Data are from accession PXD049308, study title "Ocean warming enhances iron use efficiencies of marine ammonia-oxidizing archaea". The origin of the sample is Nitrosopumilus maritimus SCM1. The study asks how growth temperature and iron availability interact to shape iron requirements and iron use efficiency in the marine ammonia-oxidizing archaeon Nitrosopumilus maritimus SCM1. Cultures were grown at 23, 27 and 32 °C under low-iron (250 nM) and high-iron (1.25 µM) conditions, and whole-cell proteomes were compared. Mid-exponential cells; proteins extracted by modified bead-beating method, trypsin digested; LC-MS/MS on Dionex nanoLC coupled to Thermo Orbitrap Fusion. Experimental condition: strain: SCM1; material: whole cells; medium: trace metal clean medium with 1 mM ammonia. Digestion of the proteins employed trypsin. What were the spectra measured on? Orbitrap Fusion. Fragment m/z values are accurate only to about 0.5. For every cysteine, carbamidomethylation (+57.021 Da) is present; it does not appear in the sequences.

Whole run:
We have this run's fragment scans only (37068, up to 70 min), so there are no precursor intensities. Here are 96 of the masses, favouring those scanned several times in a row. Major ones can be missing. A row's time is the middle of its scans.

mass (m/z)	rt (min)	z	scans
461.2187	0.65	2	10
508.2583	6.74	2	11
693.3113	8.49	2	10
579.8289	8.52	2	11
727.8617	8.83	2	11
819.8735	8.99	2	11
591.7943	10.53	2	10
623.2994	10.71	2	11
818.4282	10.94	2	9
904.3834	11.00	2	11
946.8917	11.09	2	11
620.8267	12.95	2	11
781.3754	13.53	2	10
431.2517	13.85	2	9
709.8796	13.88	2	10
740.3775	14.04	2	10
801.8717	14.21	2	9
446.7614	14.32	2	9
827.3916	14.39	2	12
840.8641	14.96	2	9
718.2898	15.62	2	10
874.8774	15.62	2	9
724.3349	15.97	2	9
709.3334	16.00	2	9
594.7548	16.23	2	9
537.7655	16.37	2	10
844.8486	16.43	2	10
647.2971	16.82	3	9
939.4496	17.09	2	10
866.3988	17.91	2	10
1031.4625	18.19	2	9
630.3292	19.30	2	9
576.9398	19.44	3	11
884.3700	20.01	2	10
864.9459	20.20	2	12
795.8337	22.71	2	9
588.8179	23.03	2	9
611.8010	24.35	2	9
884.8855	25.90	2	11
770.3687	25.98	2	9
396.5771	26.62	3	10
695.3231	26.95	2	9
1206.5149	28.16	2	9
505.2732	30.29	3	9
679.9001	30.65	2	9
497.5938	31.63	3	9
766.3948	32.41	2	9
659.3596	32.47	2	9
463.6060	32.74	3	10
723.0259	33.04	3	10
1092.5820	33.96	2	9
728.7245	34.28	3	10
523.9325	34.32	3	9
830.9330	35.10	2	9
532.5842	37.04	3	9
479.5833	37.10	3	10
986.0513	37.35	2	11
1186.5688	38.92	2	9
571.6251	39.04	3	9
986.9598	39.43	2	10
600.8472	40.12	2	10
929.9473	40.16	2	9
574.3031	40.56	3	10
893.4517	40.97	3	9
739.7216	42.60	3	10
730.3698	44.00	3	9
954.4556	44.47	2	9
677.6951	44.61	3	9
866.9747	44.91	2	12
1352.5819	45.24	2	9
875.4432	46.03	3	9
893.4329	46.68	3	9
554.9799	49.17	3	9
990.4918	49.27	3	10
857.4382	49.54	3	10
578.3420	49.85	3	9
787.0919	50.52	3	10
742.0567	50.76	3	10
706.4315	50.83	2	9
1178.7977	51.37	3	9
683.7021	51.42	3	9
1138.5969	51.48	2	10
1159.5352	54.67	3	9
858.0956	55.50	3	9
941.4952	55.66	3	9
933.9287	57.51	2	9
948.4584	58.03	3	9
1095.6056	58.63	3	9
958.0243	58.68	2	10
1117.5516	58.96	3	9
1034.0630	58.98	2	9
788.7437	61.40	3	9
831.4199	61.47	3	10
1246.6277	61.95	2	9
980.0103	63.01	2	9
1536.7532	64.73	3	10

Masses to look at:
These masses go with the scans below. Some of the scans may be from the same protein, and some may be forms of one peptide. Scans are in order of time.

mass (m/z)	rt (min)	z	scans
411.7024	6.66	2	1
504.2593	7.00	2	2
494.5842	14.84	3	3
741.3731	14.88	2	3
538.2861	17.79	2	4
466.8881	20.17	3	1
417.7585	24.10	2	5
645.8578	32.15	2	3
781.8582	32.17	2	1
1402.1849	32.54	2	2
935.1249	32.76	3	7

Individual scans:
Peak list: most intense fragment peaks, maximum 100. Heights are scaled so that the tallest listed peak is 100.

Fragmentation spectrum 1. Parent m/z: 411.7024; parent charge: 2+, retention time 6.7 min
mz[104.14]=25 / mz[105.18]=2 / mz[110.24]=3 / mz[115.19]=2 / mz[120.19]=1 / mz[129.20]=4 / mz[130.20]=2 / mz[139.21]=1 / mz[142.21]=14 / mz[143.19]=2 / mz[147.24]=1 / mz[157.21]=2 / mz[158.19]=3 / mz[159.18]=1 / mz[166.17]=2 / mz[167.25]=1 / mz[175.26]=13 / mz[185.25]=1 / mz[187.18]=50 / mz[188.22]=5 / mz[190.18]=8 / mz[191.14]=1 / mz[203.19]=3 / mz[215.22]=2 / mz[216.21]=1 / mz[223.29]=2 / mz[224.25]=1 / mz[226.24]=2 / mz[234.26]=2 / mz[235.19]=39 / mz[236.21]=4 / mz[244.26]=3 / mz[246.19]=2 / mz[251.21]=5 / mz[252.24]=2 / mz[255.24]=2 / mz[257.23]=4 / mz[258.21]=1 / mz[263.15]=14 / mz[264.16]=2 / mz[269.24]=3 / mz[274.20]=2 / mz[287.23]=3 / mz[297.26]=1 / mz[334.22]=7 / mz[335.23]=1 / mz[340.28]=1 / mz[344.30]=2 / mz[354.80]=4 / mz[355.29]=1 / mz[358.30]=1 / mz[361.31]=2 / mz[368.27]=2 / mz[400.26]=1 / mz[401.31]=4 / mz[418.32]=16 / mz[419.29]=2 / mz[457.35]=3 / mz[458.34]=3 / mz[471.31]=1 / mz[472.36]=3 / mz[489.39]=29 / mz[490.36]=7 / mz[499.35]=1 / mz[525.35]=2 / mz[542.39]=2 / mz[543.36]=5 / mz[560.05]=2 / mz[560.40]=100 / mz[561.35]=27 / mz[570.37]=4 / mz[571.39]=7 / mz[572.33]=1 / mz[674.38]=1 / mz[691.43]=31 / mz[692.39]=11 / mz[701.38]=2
Ions assigned:
175.26: y1 +R
274.20: y2 +V
418.32: y4 +GS
489.39: y5 +A
560.40: y6 +A
691.43: y7 +M
263.15: b2 +MM
334.22: b3 +A
158.19: y1-17
257.23: y2-17
401.31: y4-17
472.36: y5-17
542.39: y6-18
543.36: y6-17
235.19: a2
419.29: y4 iso1
490.36: y5 iso1
561.35: y6 iso1
692.39: y7 iso1
Top hit: MMAAGSVR - almost certain, 99%
Protein: H(+)-transporting two-sector ATPase (Nmar_1700, A9A2R9)

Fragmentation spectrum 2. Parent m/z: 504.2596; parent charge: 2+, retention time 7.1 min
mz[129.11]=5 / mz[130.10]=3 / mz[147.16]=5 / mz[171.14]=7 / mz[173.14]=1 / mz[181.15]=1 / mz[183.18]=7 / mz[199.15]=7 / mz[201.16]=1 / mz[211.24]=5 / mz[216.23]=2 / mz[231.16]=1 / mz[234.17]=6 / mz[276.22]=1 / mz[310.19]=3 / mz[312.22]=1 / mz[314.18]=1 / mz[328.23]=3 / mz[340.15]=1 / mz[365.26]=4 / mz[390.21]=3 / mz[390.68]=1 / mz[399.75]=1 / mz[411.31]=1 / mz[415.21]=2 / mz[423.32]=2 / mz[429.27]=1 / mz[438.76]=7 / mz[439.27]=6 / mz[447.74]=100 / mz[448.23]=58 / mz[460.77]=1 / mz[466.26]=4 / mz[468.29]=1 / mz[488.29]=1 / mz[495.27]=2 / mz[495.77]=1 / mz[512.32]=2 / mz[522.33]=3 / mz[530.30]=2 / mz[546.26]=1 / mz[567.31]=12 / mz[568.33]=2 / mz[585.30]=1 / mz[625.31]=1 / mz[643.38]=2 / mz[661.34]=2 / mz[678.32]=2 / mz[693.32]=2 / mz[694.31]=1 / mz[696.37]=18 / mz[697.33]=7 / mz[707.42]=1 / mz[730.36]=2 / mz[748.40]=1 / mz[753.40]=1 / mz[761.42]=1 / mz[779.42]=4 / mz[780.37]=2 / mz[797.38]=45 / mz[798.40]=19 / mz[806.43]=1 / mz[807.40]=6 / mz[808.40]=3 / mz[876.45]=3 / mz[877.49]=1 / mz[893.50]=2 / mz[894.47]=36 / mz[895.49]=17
Ions assigned:
147.16: y1 +K
234.17: y2 +S
365.26: y3 +M
466.26: y4 +T
567.31: y5 +T
696.37: y6 +E
797.38: y7 +T
894.47: y8 +P
447.74: y8^2
211.24: b2 +IP
643.38: b6
129.11: y1-18
678.32: y6-18
779.42: y7-18
876.45: y8-18
423.32: b4-18
183.18: a2
568.33: y5 iso1
697.33: y6 iso1
798.40: y7 iso1
877.49: y8-18 iso1
895.49: y8 iso1
Top hit: IPTETTMSK - almost certain, 99%
Protein: H(+)-transporting two-sector ATPase (Nmar_1700, A9A2R9)

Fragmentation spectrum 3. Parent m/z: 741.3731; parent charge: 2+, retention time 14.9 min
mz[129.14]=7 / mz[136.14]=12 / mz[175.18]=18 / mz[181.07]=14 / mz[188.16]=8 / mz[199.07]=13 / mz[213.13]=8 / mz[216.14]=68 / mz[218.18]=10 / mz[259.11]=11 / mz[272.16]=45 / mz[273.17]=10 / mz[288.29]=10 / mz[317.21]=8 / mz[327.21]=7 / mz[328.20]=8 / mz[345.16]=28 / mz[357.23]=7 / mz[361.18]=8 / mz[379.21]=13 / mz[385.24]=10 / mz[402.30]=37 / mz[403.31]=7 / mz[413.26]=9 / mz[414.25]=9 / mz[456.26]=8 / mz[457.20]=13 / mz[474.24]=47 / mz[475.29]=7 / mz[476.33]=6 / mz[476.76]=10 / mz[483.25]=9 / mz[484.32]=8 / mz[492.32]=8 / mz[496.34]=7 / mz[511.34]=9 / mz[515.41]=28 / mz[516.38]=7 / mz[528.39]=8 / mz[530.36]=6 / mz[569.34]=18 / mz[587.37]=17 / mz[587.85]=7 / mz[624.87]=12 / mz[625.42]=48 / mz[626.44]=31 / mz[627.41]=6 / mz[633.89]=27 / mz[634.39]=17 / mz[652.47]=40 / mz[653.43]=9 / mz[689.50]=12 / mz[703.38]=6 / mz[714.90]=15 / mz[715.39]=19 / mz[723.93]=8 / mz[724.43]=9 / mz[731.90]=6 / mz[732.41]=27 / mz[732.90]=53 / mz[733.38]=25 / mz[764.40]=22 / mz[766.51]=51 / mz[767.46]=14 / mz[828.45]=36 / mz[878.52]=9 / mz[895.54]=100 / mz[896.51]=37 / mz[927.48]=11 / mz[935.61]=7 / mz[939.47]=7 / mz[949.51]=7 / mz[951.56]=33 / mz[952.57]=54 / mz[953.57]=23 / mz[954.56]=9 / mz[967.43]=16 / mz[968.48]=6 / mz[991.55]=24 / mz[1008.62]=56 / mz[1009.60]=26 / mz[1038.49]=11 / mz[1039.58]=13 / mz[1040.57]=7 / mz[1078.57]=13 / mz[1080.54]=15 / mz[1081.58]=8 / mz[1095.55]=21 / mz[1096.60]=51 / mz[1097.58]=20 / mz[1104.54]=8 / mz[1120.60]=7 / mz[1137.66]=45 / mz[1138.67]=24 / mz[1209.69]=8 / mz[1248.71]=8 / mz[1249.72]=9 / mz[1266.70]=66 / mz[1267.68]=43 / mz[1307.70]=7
Ions assigned:
175.18: y1 +R
288.29: y2 +L
402.30: y3 +N
515.41: y4 +I
652.47: y5 +H
766.51: y6 +N
895.54: y7 +E
1008.62: y8 +I
1137.66: y9 +E
1266.70: y10 +E
633.89: y10^2
216.14: b2 +SQ
345.16: b3 +E
474.24: b4 +E
587.37: b5 +I
967.43: b8 +ENH
1080.54: b9 +I
1307.70: b11 +NL
385.24: y3-17
634.39: y5-18
878.52: y7-17
991.55: y8-17
1120.60: y9-17
1248.71: y10-18
1249.72: y10-17
199.07: b2-17
327.21: b3-18
328.20: b3-17
456.26: b4-18
457.20: b4-17
569.34: b5-18
949.51: b8-18
188.16: a2
317.21: a3
939.47: a8
732.41: prec-18^2
403.31: y3 iso1
475.29: b4 iso1
516.38: y4 iso1
653.43: y5 iso1
767.46: y6 iso1
896.51: y7 iso1
968.48: b8 iso1
1009.60: y8 iso1
1081.58: b9 iso1
1138.67: y9 iso1
1267.68: y10 iso1
Top hit: SQEEIENHINLR - almost certain, 99%
Protein: H(+)-transporting two-sector ATPase (Nmar_1700, A9A2R9)

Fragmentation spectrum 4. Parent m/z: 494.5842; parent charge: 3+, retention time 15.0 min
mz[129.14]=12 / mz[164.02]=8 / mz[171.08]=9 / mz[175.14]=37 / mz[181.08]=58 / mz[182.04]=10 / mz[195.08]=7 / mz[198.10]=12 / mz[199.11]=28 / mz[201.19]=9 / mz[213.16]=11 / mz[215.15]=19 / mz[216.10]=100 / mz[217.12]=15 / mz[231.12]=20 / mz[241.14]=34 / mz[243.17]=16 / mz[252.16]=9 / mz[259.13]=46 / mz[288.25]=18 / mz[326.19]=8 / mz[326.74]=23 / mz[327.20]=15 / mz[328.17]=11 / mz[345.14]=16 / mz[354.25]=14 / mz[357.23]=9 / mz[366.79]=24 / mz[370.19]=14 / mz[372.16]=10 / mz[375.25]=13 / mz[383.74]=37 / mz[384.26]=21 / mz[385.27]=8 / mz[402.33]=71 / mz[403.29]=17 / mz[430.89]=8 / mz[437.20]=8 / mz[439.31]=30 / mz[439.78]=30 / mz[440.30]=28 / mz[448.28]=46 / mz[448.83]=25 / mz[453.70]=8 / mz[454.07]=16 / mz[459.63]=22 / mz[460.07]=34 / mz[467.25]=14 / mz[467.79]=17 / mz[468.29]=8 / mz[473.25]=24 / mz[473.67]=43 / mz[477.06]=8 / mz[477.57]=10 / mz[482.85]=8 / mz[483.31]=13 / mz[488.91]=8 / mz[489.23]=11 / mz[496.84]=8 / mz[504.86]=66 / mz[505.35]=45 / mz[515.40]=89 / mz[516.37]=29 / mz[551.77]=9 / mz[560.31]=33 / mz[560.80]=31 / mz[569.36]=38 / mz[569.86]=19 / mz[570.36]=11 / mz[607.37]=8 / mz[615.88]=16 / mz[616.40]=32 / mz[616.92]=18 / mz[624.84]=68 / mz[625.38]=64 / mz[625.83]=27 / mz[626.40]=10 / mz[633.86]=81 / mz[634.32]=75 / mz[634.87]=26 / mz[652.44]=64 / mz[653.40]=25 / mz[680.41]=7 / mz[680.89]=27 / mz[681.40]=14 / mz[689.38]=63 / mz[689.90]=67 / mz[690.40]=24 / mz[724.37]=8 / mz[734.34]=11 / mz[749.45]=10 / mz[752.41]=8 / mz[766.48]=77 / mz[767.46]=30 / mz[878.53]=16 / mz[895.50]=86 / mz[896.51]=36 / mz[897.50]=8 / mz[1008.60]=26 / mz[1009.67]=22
The same neutral mass as scan 3, at another charge and at about the same time. Shared peaks include scan 3's y2, y3, y4, y5, y6, y7, y8 and y10^2.
Ions assigned:
175.14: y1 +R
288.25: y2 +L
402.33: y3 +N
515.40: y4 +I
652.44: y5 +H
326.74: y5^2
766.48: y6 +N
383.74: y6^2
895.50: y7 +E
448.28: y7^2
1008.60: y8 +I
504.86: y8^2
569.36: y9^2 +E
633.86: y10^2 +E
216.10: b2 +SQ
345.14: b3 +E
878.53: y7-17
198.10: b2-18
199.11: b2-17
488.91: prec-18^3
403.29: y3 iso1
516.37: y4 iso1
653.40: y5 iso1
767.46: y6 iso1
896.51: y7 iso1
Top hit: SQEEIENHINLR - almost certain, 99%
Protein: H(+)-transporting two-sector ATPase (Nmar_1700, A9A2R9)

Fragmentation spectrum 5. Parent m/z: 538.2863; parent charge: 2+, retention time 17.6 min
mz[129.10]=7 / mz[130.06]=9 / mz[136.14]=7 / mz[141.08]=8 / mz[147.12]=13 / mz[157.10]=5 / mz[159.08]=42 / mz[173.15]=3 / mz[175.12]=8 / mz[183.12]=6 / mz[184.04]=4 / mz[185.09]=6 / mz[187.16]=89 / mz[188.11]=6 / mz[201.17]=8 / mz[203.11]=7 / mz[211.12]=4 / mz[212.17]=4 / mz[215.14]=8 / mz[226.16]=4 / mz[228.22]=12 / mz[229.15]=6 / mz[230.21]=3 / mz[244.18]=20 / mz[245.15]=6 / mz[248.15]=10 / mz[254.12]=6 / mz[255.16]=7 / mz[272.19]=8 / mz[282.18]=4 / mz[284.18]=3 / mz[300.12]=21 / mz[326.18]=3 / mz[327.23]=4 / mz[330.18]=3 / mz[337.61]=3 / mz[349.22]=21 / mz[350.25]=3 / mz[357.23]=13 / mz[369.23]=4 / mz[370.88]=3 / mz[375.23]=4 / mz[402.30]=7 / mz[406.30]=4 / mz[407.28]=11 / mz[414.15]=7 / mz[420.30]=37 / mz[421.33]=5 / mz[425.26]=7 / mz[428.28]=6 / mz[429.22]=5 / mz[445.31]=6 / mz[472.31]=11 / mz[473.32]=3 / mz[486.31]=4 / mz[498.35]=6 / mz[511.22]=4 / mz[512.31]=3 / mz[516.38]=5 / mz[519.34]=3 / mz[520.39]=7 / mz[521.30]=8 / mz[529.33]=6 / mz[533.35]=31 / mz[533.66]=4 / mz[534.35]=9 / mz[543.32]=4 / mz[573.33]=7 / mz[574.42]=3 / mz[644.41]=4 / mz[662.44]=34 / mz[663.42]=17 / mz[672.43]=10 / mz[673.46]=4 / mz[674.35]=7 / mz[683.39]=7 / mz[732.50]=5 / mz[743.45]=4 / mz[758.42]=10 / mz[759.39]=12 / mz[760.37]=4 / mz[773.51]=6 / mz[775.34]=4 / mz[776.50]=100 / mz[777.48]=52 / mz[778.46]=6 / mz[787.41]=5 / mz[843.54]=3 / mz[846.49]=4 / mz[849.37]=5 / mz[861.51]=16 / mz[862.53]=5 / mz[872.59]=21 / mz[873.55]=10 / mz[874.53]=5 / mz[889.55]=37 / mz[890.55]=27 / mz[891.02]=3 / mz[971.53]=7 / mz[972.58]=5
Ions assigned:
147.12: y1 +K
248.15: y2 +T
349.22: y3 +T
420.30: y4 +A
533.35: y5 +L
662.44: y6 +E
776.50: y7 +N
889.55: y8 +L
187.16: b2 +DA
300.12: b3 +L
414.15: b4 +N
543.32: b5 +E
129.10: y1-18
130.06: y1-17
402.30: y4-18
516.38: y5-17
644.41: y6-18
758.42: y7-18
759.39: y7-17
872.59: y8-17
282.18: b3-18
159.08: a2
272.19: a3
350.25: y3 iso1
421.33: y4 iso1
663.42: y6 iso1
760.37: y7-17 iso1
777.48: y7 iso1
873.55: y8-17 iso1
890.55: y8 iso1
Top hit: DALNELATTK - almost certain, 99%
Protein: H(+)-transporting two-sector ATPase (Nmar_1700, A9A2R9)

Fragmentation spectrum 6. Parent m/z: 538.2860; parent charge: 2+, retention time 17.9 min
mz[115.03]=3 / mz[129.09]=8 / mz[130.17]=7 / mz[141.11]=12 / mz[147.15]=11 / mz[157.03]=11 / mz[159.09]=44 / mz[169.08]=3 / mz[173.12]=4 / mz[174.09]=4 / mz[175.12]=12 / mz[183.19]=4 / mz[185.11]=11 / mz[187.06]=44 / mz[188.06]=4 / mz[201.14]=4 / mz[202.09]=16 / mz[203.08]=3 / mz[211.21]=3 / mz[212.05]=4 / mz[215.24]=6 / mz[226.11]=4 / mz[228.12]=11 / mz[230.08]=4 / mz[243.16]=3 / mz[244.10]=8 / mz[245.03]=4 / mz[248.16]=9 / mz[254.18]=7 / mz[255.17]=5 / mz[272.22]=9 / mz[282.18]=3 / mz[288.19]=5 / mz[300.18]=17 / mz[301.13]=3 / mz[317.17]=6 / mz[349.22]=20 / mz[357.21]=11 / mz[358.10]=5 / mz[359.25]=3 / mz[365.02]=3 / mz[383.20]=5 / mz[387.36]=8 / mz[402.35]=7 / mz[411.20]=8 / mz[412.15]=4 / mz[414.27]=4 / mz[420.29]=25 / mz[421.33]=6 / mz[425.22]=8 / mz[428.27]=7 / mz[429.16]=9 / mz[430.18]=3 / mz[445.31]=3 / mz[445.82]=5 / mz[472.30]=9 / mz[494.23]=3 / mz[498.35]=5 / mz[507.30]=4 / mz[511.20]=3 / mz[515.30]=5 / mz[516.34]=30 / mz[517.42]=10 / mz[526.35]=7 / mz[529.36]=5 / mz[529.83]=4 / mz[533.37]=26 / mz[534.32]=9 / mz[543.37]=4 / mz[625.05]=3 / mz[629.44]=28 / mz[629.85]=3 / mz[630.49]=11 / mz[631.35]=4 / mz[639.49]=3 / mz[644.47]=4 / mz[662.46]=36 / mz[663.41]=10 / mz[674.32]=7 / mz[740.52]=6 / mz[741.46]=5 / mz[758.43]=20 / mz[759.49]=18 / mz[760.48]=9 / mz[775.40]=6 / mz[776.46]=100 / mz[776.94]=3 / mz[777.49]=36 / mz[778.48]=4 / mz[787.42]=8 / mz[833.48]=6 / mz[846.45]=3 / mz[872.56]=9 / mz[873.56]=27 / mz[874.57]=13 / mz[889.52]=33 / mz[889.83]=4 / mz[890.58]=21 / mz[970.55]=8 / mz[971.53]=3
Same precursor as scan 5 and at about the same time. Shared peaks include that scan's y1, y2, y3, y4, y5, y6, y7 and y8.
Ions assigned:
147.15: y1 +K
248.16: y2 +T
349.22: y3 +T
420.29: y4 +A
533.37: y5 +L
662.46: y6 +E
776.46: y7 +N
889.52: y8 +L
187.06: b2 +DA
300.18: b3 +L
414.27: b4 +N
543.37: b5 +E
129.09: y1-18
402.35: y4-18
516.34: y5-17
644.47: y6-18
758.43: y7-18
169.08: b2-18
282.18: b3-18
159.09: a2
272.22: a3
421.33: y4 iso1
517.42: y5-17 iso1
534.32: y5 iso1
663.41: y6 iso1
Top hit: DALNELATTK - almost certain, 99%
Protein: H(+)-transporting two-sector ATPase (Nmar_1700, A9A2R9)

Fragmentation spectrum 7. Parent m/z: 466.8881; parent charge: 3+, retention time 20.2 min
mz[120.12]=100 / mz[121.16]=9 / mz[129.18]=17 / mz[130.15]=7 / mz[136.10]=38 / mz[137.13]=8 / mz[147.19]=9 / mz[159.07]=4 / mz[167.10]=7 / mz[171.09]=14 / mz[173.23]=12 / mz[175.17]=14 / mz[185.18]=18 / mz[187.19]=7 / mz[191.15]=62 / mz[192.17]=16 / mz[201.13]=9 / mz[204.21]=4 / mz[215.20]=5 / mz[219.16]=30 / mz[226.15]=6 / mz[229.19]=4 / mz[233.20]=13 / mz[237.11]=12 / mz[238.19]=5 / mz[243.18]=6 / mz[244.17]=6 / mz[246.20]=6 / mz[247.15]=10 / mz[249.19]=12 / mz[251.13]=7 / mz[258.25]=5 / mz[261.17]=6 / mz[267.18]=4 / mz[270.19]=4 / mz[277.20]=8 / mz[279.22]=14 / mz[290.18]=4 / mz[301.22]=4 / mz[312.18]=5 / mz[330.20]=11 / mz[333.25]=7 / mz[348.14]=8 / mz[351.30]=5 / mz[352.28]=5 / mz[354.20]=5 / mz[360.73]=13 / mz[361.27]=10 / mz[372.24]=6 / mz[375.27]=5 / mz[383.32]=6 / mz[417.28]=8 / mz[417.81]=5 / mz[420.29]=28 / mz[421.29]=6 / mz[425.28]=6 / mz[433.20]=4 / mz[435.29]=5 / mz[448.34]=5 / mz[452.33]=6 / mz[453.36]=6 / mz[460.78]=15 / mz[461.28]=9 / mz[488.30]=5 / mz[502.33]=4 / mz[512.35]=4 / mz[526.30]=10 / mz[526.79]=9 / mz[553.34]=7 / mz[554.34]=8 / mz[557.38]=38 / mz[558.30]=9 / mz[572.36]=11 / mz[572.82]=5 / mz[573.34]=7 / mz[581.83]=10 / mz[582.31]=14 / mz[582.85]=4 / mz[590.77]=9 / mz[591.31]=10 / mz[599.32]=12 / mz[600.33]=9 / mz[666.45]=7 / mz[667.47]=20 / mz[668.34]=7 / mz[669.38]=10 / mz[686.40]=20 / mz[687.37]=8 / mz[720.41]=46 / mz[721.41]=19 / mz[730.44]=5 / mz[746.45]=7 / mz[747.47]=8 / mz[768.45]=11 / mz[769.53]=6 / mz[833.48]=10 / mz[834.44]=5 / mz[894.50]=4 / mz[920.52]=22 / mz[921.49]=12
Ions assigned:
175.17: y1 +R
246.20: y2 +A
333.25: y3 +S
420.29: y4 +S
557.38: y5 +H
720.41: y6 +Y
360.73: y6^2
833.48: y7 +I
417.28: y7^2
920.52: y8 +S
460.78: y8^2
526.30: y9^2 +M
590.77: y10^2 +E
219.16: b2 +AF
348.14: b3 +E
229.19: y2-17
201.13: b2-18
330.20: b3-18
191.15: a2
120.12: imm F
136.10: imm Y
421.29: y4 iso1
558.30: y5 iso1
721.41: y6 iso1
834.44: y7 iso1
921.49: y8 iso1
Top hit: AFEMSIYHSSAR - almost certain, 99%
Protein: H(+)-transporting two-sector ATPase (Nmar_1700, A9A2R9)

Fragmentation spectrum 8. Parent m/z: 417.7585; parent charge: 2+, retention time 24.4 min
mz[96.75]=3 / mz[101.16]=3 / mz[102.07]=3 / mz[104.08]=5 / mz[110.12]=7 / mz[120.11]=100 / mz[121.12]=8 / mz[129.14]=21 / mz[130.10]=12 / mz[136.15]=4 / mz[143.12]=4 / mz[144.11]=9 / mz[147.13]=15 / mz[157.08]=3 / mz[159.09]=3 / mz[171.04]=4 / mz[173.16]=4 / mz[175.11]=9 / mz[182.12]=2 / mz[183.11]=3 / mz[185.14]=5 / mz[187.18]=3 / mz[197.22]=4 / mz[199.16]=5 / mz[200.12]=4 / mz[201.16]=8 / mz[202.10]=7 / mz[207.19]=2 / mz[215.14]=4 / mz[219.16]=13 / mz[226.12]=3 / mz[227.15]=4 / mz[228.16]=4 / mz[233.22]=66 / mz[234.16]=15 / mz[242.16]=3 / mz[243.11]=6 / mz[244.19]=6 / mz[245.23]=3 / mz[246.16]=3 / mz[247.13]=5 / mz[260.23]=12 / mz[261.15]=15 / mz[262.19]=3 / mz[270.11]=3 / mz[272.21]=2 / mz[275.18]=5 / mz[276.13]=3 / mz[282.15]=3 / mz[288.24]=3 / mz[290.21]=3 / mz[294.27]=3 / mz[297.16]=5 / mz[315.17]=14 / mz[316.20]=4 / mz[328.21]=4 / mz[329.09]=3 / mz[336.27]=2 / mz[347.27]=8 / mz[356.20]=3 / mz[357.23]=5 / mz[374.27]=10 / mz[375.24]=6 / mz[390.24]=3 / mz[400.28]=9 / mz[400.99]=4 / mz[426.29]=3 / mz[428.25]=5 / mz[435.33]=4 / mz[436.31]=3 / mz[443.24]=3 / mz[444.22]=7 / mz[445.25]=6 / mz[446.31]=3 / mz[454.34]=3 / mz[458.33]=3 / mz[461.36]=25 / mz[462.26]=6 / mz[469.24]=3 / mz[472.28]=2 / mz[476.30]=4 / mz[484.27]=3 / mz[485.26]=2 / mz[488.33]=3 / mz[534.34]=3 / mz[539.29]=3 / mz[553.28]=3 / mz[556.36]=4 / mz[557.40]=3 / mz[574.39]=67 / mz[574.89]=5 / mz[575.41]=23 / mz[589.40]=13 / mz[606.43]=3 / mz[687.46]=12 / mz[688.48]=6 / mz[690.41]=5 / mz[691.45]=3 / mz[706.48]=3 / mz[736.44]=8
Ions assigned:
147.13: y1 +K
260.23: y2 +L
574.39: y5 +ISN
687.46: y6 +I
261.15: b2 +FI
129.14: y1-18
556.36: y5-18
233.22: a2
374.27: y3 or b3
461.36: y4 or b4
Top hit: FIISNLK - almost certain, 99%
Protein: H(+)-transporting two-sector ATPase (Nmar_1700, A9A2R9)

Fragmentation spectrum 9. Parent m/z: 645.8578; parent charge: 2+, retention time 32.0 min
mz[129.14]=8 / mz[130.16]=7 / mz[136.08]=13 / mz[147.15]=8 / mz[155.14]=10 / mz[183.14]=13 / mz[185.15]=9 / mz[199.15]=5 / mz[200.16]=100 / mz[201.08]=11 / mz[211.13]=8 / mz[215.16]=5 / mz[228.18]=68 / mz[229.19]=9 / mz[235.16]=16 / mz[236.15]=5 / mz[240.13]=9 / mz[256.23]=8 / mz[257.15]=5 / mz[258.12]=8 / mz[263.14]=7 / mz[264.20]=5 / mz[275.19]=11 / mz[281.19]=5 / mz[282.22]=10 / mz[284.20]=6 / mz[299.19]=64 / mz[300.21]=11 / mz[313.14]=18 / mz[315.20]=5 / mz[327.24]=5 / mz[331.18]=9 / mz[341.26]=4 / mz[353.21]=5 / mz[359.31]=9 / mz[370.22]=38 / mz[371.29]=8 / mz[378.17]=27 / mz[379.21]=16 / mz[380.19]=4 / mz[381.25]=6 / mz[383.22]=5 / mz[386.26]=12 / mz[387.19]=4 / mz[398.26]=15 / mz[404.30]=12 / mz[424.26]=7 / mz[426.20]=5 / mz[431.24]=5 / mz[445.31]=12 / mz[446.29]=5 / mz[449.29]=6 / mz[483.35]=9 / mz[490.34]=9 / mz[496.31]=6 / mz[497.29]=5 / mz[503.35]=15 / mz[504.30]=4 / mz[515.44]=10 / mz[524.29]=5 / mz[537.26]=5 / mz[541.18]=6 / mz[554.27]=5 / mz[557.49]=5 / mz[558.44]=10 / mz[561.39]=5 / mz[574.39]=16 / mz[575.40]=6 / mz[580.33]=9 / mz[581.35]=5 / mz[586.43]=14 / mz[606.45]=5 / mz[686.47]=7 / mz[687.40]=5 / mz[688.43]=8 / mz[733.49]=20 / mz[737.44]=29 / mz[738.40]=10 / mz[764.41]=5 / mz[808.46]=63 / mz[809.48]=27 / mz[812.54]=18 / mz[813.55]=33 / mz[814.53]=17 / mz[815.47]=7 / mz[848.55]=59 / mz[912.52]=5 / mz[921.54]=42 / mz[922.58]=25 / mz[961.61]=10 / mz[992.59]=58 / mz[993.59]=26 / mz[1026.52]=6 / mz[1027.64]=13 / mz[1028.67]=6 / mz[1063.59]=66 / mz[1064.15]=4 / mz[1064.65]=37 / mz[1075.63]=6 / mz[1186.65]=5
Ions assigned:
147.15: y1 +K
275.19: y2 +Q
404.30: y3 +E
503.35: y4 +V
574.39: y5 +A
737.44: y6 +Y
808.46: y7 +A
921.54: y8 +I
992.59: y9 +A
1063.59: y10 +A
228.18: b2 +NL
299.19: b3 +A
370.22: b4 +A
483.35: b5 +I
554.27: b6 +A
129.14: y1-18
258.12: y2-17
386.26: y3-18
211.13: b2-17
281.19: b3-18
282.22: b3-17
353.21: b4-17
537.26: b6-17
200.16: a2
136.08: imm Y
371.29: b4 iso1
504.30: y4 iso1
575.40: y5 iso1
738.40: y6 iso1
809.48: y7 iso1
922.58: y8 iso1
993.59: y9 iso1
Top hit: NLAAIAYAVEQK - almost certain, 99%
Protein: H(+)-transporting two-sector ATPase (Nmar_1700, A9A2R9)

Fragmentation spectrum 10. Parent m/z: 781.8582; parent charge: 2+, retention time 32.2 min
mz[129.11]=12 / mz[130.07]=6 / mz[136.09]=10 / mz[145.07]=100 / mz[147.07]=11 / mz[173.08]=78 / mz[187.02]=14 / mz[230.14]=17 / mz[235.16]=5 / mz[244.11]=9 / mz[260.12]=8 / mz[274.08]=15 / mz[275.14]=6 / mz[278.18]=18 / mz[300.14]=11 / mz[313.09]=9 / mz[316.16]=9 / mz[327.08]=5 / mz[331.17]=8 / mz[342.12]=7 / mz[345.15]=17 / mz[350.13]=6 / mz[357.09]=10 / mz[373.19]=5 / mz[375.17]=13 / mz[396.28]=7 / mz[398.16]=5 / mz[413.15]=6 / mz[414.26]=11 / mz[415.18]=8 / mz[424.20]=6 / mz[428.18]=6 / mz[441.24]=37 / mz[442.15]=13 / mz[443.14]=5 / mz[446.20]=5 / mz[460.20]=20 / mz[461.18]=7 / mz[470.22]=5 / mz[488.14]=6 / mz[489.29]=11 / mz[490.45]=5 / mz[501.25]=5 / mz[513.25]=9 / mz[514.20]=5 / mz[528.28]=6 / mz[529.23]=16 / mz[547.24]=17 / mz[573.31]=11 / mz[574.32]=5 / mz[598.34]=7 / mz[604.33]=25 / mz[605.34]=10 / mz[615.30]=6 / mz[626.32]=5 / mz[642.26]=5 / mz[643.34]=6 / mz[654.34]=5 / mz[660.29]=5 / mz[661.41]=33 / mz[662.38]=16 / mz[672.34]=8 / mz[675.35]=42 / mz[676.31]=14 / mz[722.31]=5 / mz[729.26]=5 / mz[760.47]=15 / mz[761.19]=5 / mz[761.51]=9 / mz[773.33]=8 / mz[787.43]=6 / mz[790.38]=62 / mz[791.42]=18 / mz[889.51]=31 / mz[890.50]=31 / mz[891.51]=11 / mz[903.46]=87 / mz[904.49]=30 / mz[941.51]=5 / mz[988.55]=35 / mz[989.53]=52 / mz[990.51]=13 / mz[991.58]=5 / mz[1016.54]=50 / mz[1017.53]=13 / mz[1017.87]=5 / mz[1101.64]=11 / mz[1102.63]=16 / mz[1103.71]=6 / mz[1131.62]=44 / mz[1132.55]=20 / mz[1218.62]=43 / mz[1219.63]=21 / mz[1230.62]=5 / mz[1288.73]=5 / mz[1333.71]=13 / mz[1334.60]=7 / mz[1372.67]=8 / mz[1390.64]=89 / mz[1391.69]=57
Ions assigned:
147.07: y1 +K
278.18: y2 +M
441.24: y3 +Y
604.33: y4 +Y
675.35: y5 +A
790.38: y6 +D
903.46: y7 +L
1016.54: y8 +I
1131.62: y9 +D
1218.62: y10 +S
1333.71: y11 +D
1390.64: y12 +G
173.08: b2 +TA
230.14: b3 +G
345.15: b4 +D
547.24: b6 +SD
660.29: b7 +I
129.11: y1-18
260.12: y2-18
424.20: y3-17
1372.67: y12-18
327.08: b4-18
414.26: b5-18
529.23: b6-18
642.26: b7-18
941.51: b10-18
145.07: a2
136.09: imm Y
442.15: y3 iso1
605.34: y4 iso1
676.31: y5 iso1
791.42: y6 iso1
904.49: y7 iso1
1017.53: y8 iso1
1132.55: y9 iso1
1219.63: y10 iso1
1334.60: y11 iso1
1391.69: y12 iso1
Top hit: TAGDSDILDAYYMK - almost certain, 99%
Protein: H(+)-transporting two-sector ATPase (Nmar_1700, A9A2R9)

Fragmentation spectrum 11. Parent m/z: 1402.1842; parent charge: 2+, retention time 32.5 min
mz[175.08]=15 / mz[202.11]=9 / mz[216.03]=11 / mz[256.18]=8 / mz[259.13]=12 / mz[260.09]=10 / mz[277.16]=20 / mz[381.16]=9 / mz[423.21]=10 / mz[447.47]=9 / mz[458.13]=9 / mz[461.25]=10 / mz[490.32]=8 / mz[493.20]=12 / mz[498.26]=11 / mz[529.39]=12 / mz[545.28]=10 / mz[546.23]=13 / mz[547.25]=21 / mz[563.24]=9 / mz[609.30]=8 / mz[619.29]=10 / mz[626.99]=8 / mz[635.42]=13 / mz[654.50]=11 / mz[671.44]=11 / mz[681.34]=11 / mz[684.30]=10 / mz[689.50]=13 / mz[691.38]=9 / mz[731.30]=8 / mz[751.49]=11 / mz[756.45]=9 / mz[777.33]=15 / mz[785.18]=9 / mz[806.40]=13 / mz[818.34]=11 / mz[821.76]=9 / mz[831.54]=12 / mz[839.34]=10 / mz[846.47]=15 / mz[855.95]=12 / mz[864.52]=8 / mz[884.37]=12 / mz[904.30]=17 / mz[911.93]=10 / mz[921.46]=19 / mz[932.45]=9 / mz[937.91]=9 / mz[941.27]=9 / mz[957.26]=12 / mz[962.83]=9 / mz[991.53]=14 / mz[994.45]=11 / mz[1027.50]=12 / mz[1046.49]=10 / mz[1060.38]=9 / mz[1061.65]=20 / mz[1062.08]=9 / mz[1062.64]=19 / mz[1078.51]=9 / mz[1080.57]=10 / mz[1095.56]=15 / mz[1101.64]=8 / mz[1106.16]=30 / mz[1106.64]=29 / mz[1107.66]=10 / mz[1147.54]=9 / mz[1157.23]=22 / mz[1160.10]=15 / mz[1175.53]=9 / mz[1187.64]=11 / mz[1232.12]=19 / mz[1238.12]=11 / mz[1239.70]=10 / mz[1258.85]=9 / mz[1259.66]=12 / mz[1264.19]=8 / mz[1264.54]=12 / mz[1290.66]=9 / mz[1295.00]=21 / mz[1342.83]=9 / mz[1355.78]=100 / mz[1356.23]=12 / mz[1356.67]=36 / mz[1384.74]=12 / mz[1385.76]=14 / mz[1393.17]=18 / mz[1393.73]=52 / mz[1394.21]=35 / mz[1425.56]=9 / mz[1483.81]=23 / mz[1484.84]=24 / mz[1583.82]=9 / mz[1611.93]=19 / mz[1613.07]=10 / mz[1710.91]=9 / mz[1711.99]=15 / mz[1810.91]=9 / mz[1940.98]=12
Ions assigned:
175.08: y1 +R
609.30: y5
994.45: y9
1095.56: y10 +T
1258.85: y11 +Y
1355.78: y12 +P
1483.81: y13 +K
1611.93: y14 +Q
1710.91: y15 +V
855.95: y15^2
1238.12: y22^2
216.03: b2 +NT
751.49: b7
864.52: b8 +I
1078.51: y10-17
846.47: b8-18
1175.53: b11-17
1393.17: prec-18^2
1484.84: y13 iso1
1613.07: y14 iso1
Top hit: NTIYGDSINDVQKPYTSQGIESAFR - almost certain, 99%
Protein: H(+)-transporting two-sector ATPase (Nmar_1700, A9A2R9)

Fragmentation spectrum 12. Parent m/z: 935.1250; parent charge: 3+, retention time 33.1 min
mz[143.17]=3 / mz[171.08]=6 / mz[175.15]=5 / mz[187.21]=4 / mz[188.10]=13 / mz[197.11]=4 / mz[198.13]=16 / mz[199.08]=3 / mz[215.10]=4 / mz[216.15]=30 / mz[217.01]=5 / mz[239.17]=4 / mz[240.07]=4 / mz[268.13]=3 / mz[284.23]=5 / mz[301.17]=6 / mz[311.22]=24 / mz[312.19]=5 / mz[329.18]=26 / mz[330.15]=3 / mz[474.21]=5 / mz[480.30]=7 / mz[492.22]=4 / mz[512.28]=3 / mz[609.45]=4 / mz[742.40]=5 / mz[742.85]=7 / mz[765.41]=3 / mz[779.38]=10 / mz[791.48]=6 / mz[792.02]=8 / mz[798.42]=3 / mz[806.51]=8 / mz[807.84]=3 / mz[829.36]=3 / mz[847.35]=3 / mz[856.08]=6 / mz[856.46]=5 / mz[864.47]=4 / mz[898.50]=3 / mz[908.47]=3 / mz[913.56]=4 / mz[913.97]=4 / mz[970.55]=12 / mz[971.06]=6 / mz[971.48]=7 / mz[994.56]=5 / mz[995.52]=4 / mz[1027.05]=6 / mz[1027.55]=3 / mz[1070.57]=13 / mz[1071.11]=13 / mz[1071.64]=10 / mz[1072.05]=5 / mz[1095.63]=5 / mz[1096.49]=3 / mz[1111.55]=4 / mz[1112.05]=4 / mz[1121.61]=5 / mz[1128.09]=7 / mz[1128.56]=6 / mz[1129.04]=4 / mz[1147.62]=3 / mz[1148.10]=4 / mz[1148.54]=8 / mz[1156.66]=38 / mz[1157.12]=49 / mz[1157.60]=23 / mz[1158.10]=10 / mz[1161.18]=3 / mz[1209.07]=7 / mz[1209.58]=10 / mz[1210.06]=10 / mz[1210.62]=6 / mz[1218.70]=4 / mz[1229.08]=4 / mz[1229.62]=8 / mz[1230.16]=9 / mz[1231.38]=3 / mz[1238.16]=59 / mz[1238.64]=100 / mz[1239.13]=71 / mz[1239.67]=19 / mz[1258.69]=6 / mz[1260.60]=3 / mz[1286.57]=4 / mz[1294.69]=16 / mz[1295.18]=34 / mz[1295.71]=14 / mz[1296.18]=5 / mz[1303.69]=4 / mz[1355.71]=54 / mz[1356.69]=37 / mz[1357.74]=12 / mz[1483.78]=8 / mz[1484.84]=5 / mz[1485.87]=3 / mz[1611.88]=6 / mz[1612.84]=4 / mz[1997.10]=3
Same neutral mass as scan 11, in a different charge state. The peaks in common include scan 11's y9, y10, y11, y12, y13, y14, y15^2 and y22^2.
Ions assigned:
175.15: y1 +R
197.11: y3^2 +AF
480.30: y4 +S
779.38: y7 +GIE
994.56: y9 +SQ
1095.63: y10 +T
1258.69: y11 +Y
1355.71: y12 +P
1483.78: y13 +K
742.40: y13^2
1611.88: y14 +Q
806.51: y14^2
856.08: y15^2 +V
913.56: y16^2 +D
970.55: y17^2 +N
1027.05: y18^2 +I
1070.57: y19^2 +S
1128.09: y20^2 +D
1156.66: y21^2 +G
1238.16: y22^2 +Y
1294.69: y23^2 +I
216.15: b2 +NT
329.18: b3 +I
492.22: b4 +Y
864.47: b8
198.13: b2-18
311.22: b3-18
474.21: b4-18
188.10: a2
301.17: a3
1096.49: y10 iso1
1356.69: y12 iso1
1484.84: y13 iso1
1612.84: y14 iso1
Top hit: NTIYGDSINDVQKPYTSQGIESAFR - almost certain, 99%
Protein: H(+)-transporting two-sector ATPase (Nmar_1700, A9A2R9)

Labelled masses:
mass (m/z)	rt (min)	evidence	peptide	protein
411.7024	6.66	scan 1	MMAAGSVR	H(+)-transporting two-sector ATPase (A9A2R9)
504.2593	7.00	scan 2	IPTETTMSK	H(+)-transporting two-sector ATPase (A9A2R9)
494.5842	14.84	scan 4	SQEEIENHINLR	H(+)-transporting two-sector ATPase (A9A2R9)
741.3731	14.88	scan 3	SQEEIENHINLR	H(+)-transporting two-sector ATPase (A9A2R9)
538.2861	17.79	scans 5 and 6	DALNELATTK	H(+)-transporting two-sector ATPase (A9A2R9)
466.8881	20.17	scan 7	AFEMSIYHSSAR	H(+)-transporting two-sector ATPase (A9A2R9)
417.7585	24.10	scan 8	FIISNLK	H(+)-transporting two-sector ATPase (A9A2R9)
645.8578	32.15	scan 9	NLAAIAYAVEQK	H(+)-transporting two-sector ATPase (A9A2R9)
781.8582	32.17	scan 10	TAGDSDILDAYYMK	H(+)-transporting two-sector ATPase (A9A2R9)
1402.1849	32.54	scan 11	NTIYGDSINDVQKPYTSQGIESAFR	H(+)-transporting two-sector ATPase (A9A2R9)
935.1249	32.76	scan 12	NTIYGDSINDVQKPYTSQGIESAFR	H(+)-transporting two-sector ATPase (A9A2R9)

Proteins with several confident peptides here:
- Scans 1, 2, 3, 4, 5, 6, 7, 8, 9, 10, 11 and 12: 9 peptides of H(+)-transporting two-sector ATPase (Nmar_1700, A9A2R9). These scans cover residues 42-66, 79-99, 110-121, 245-262, 283-294 and 318-338 of its 344 residues.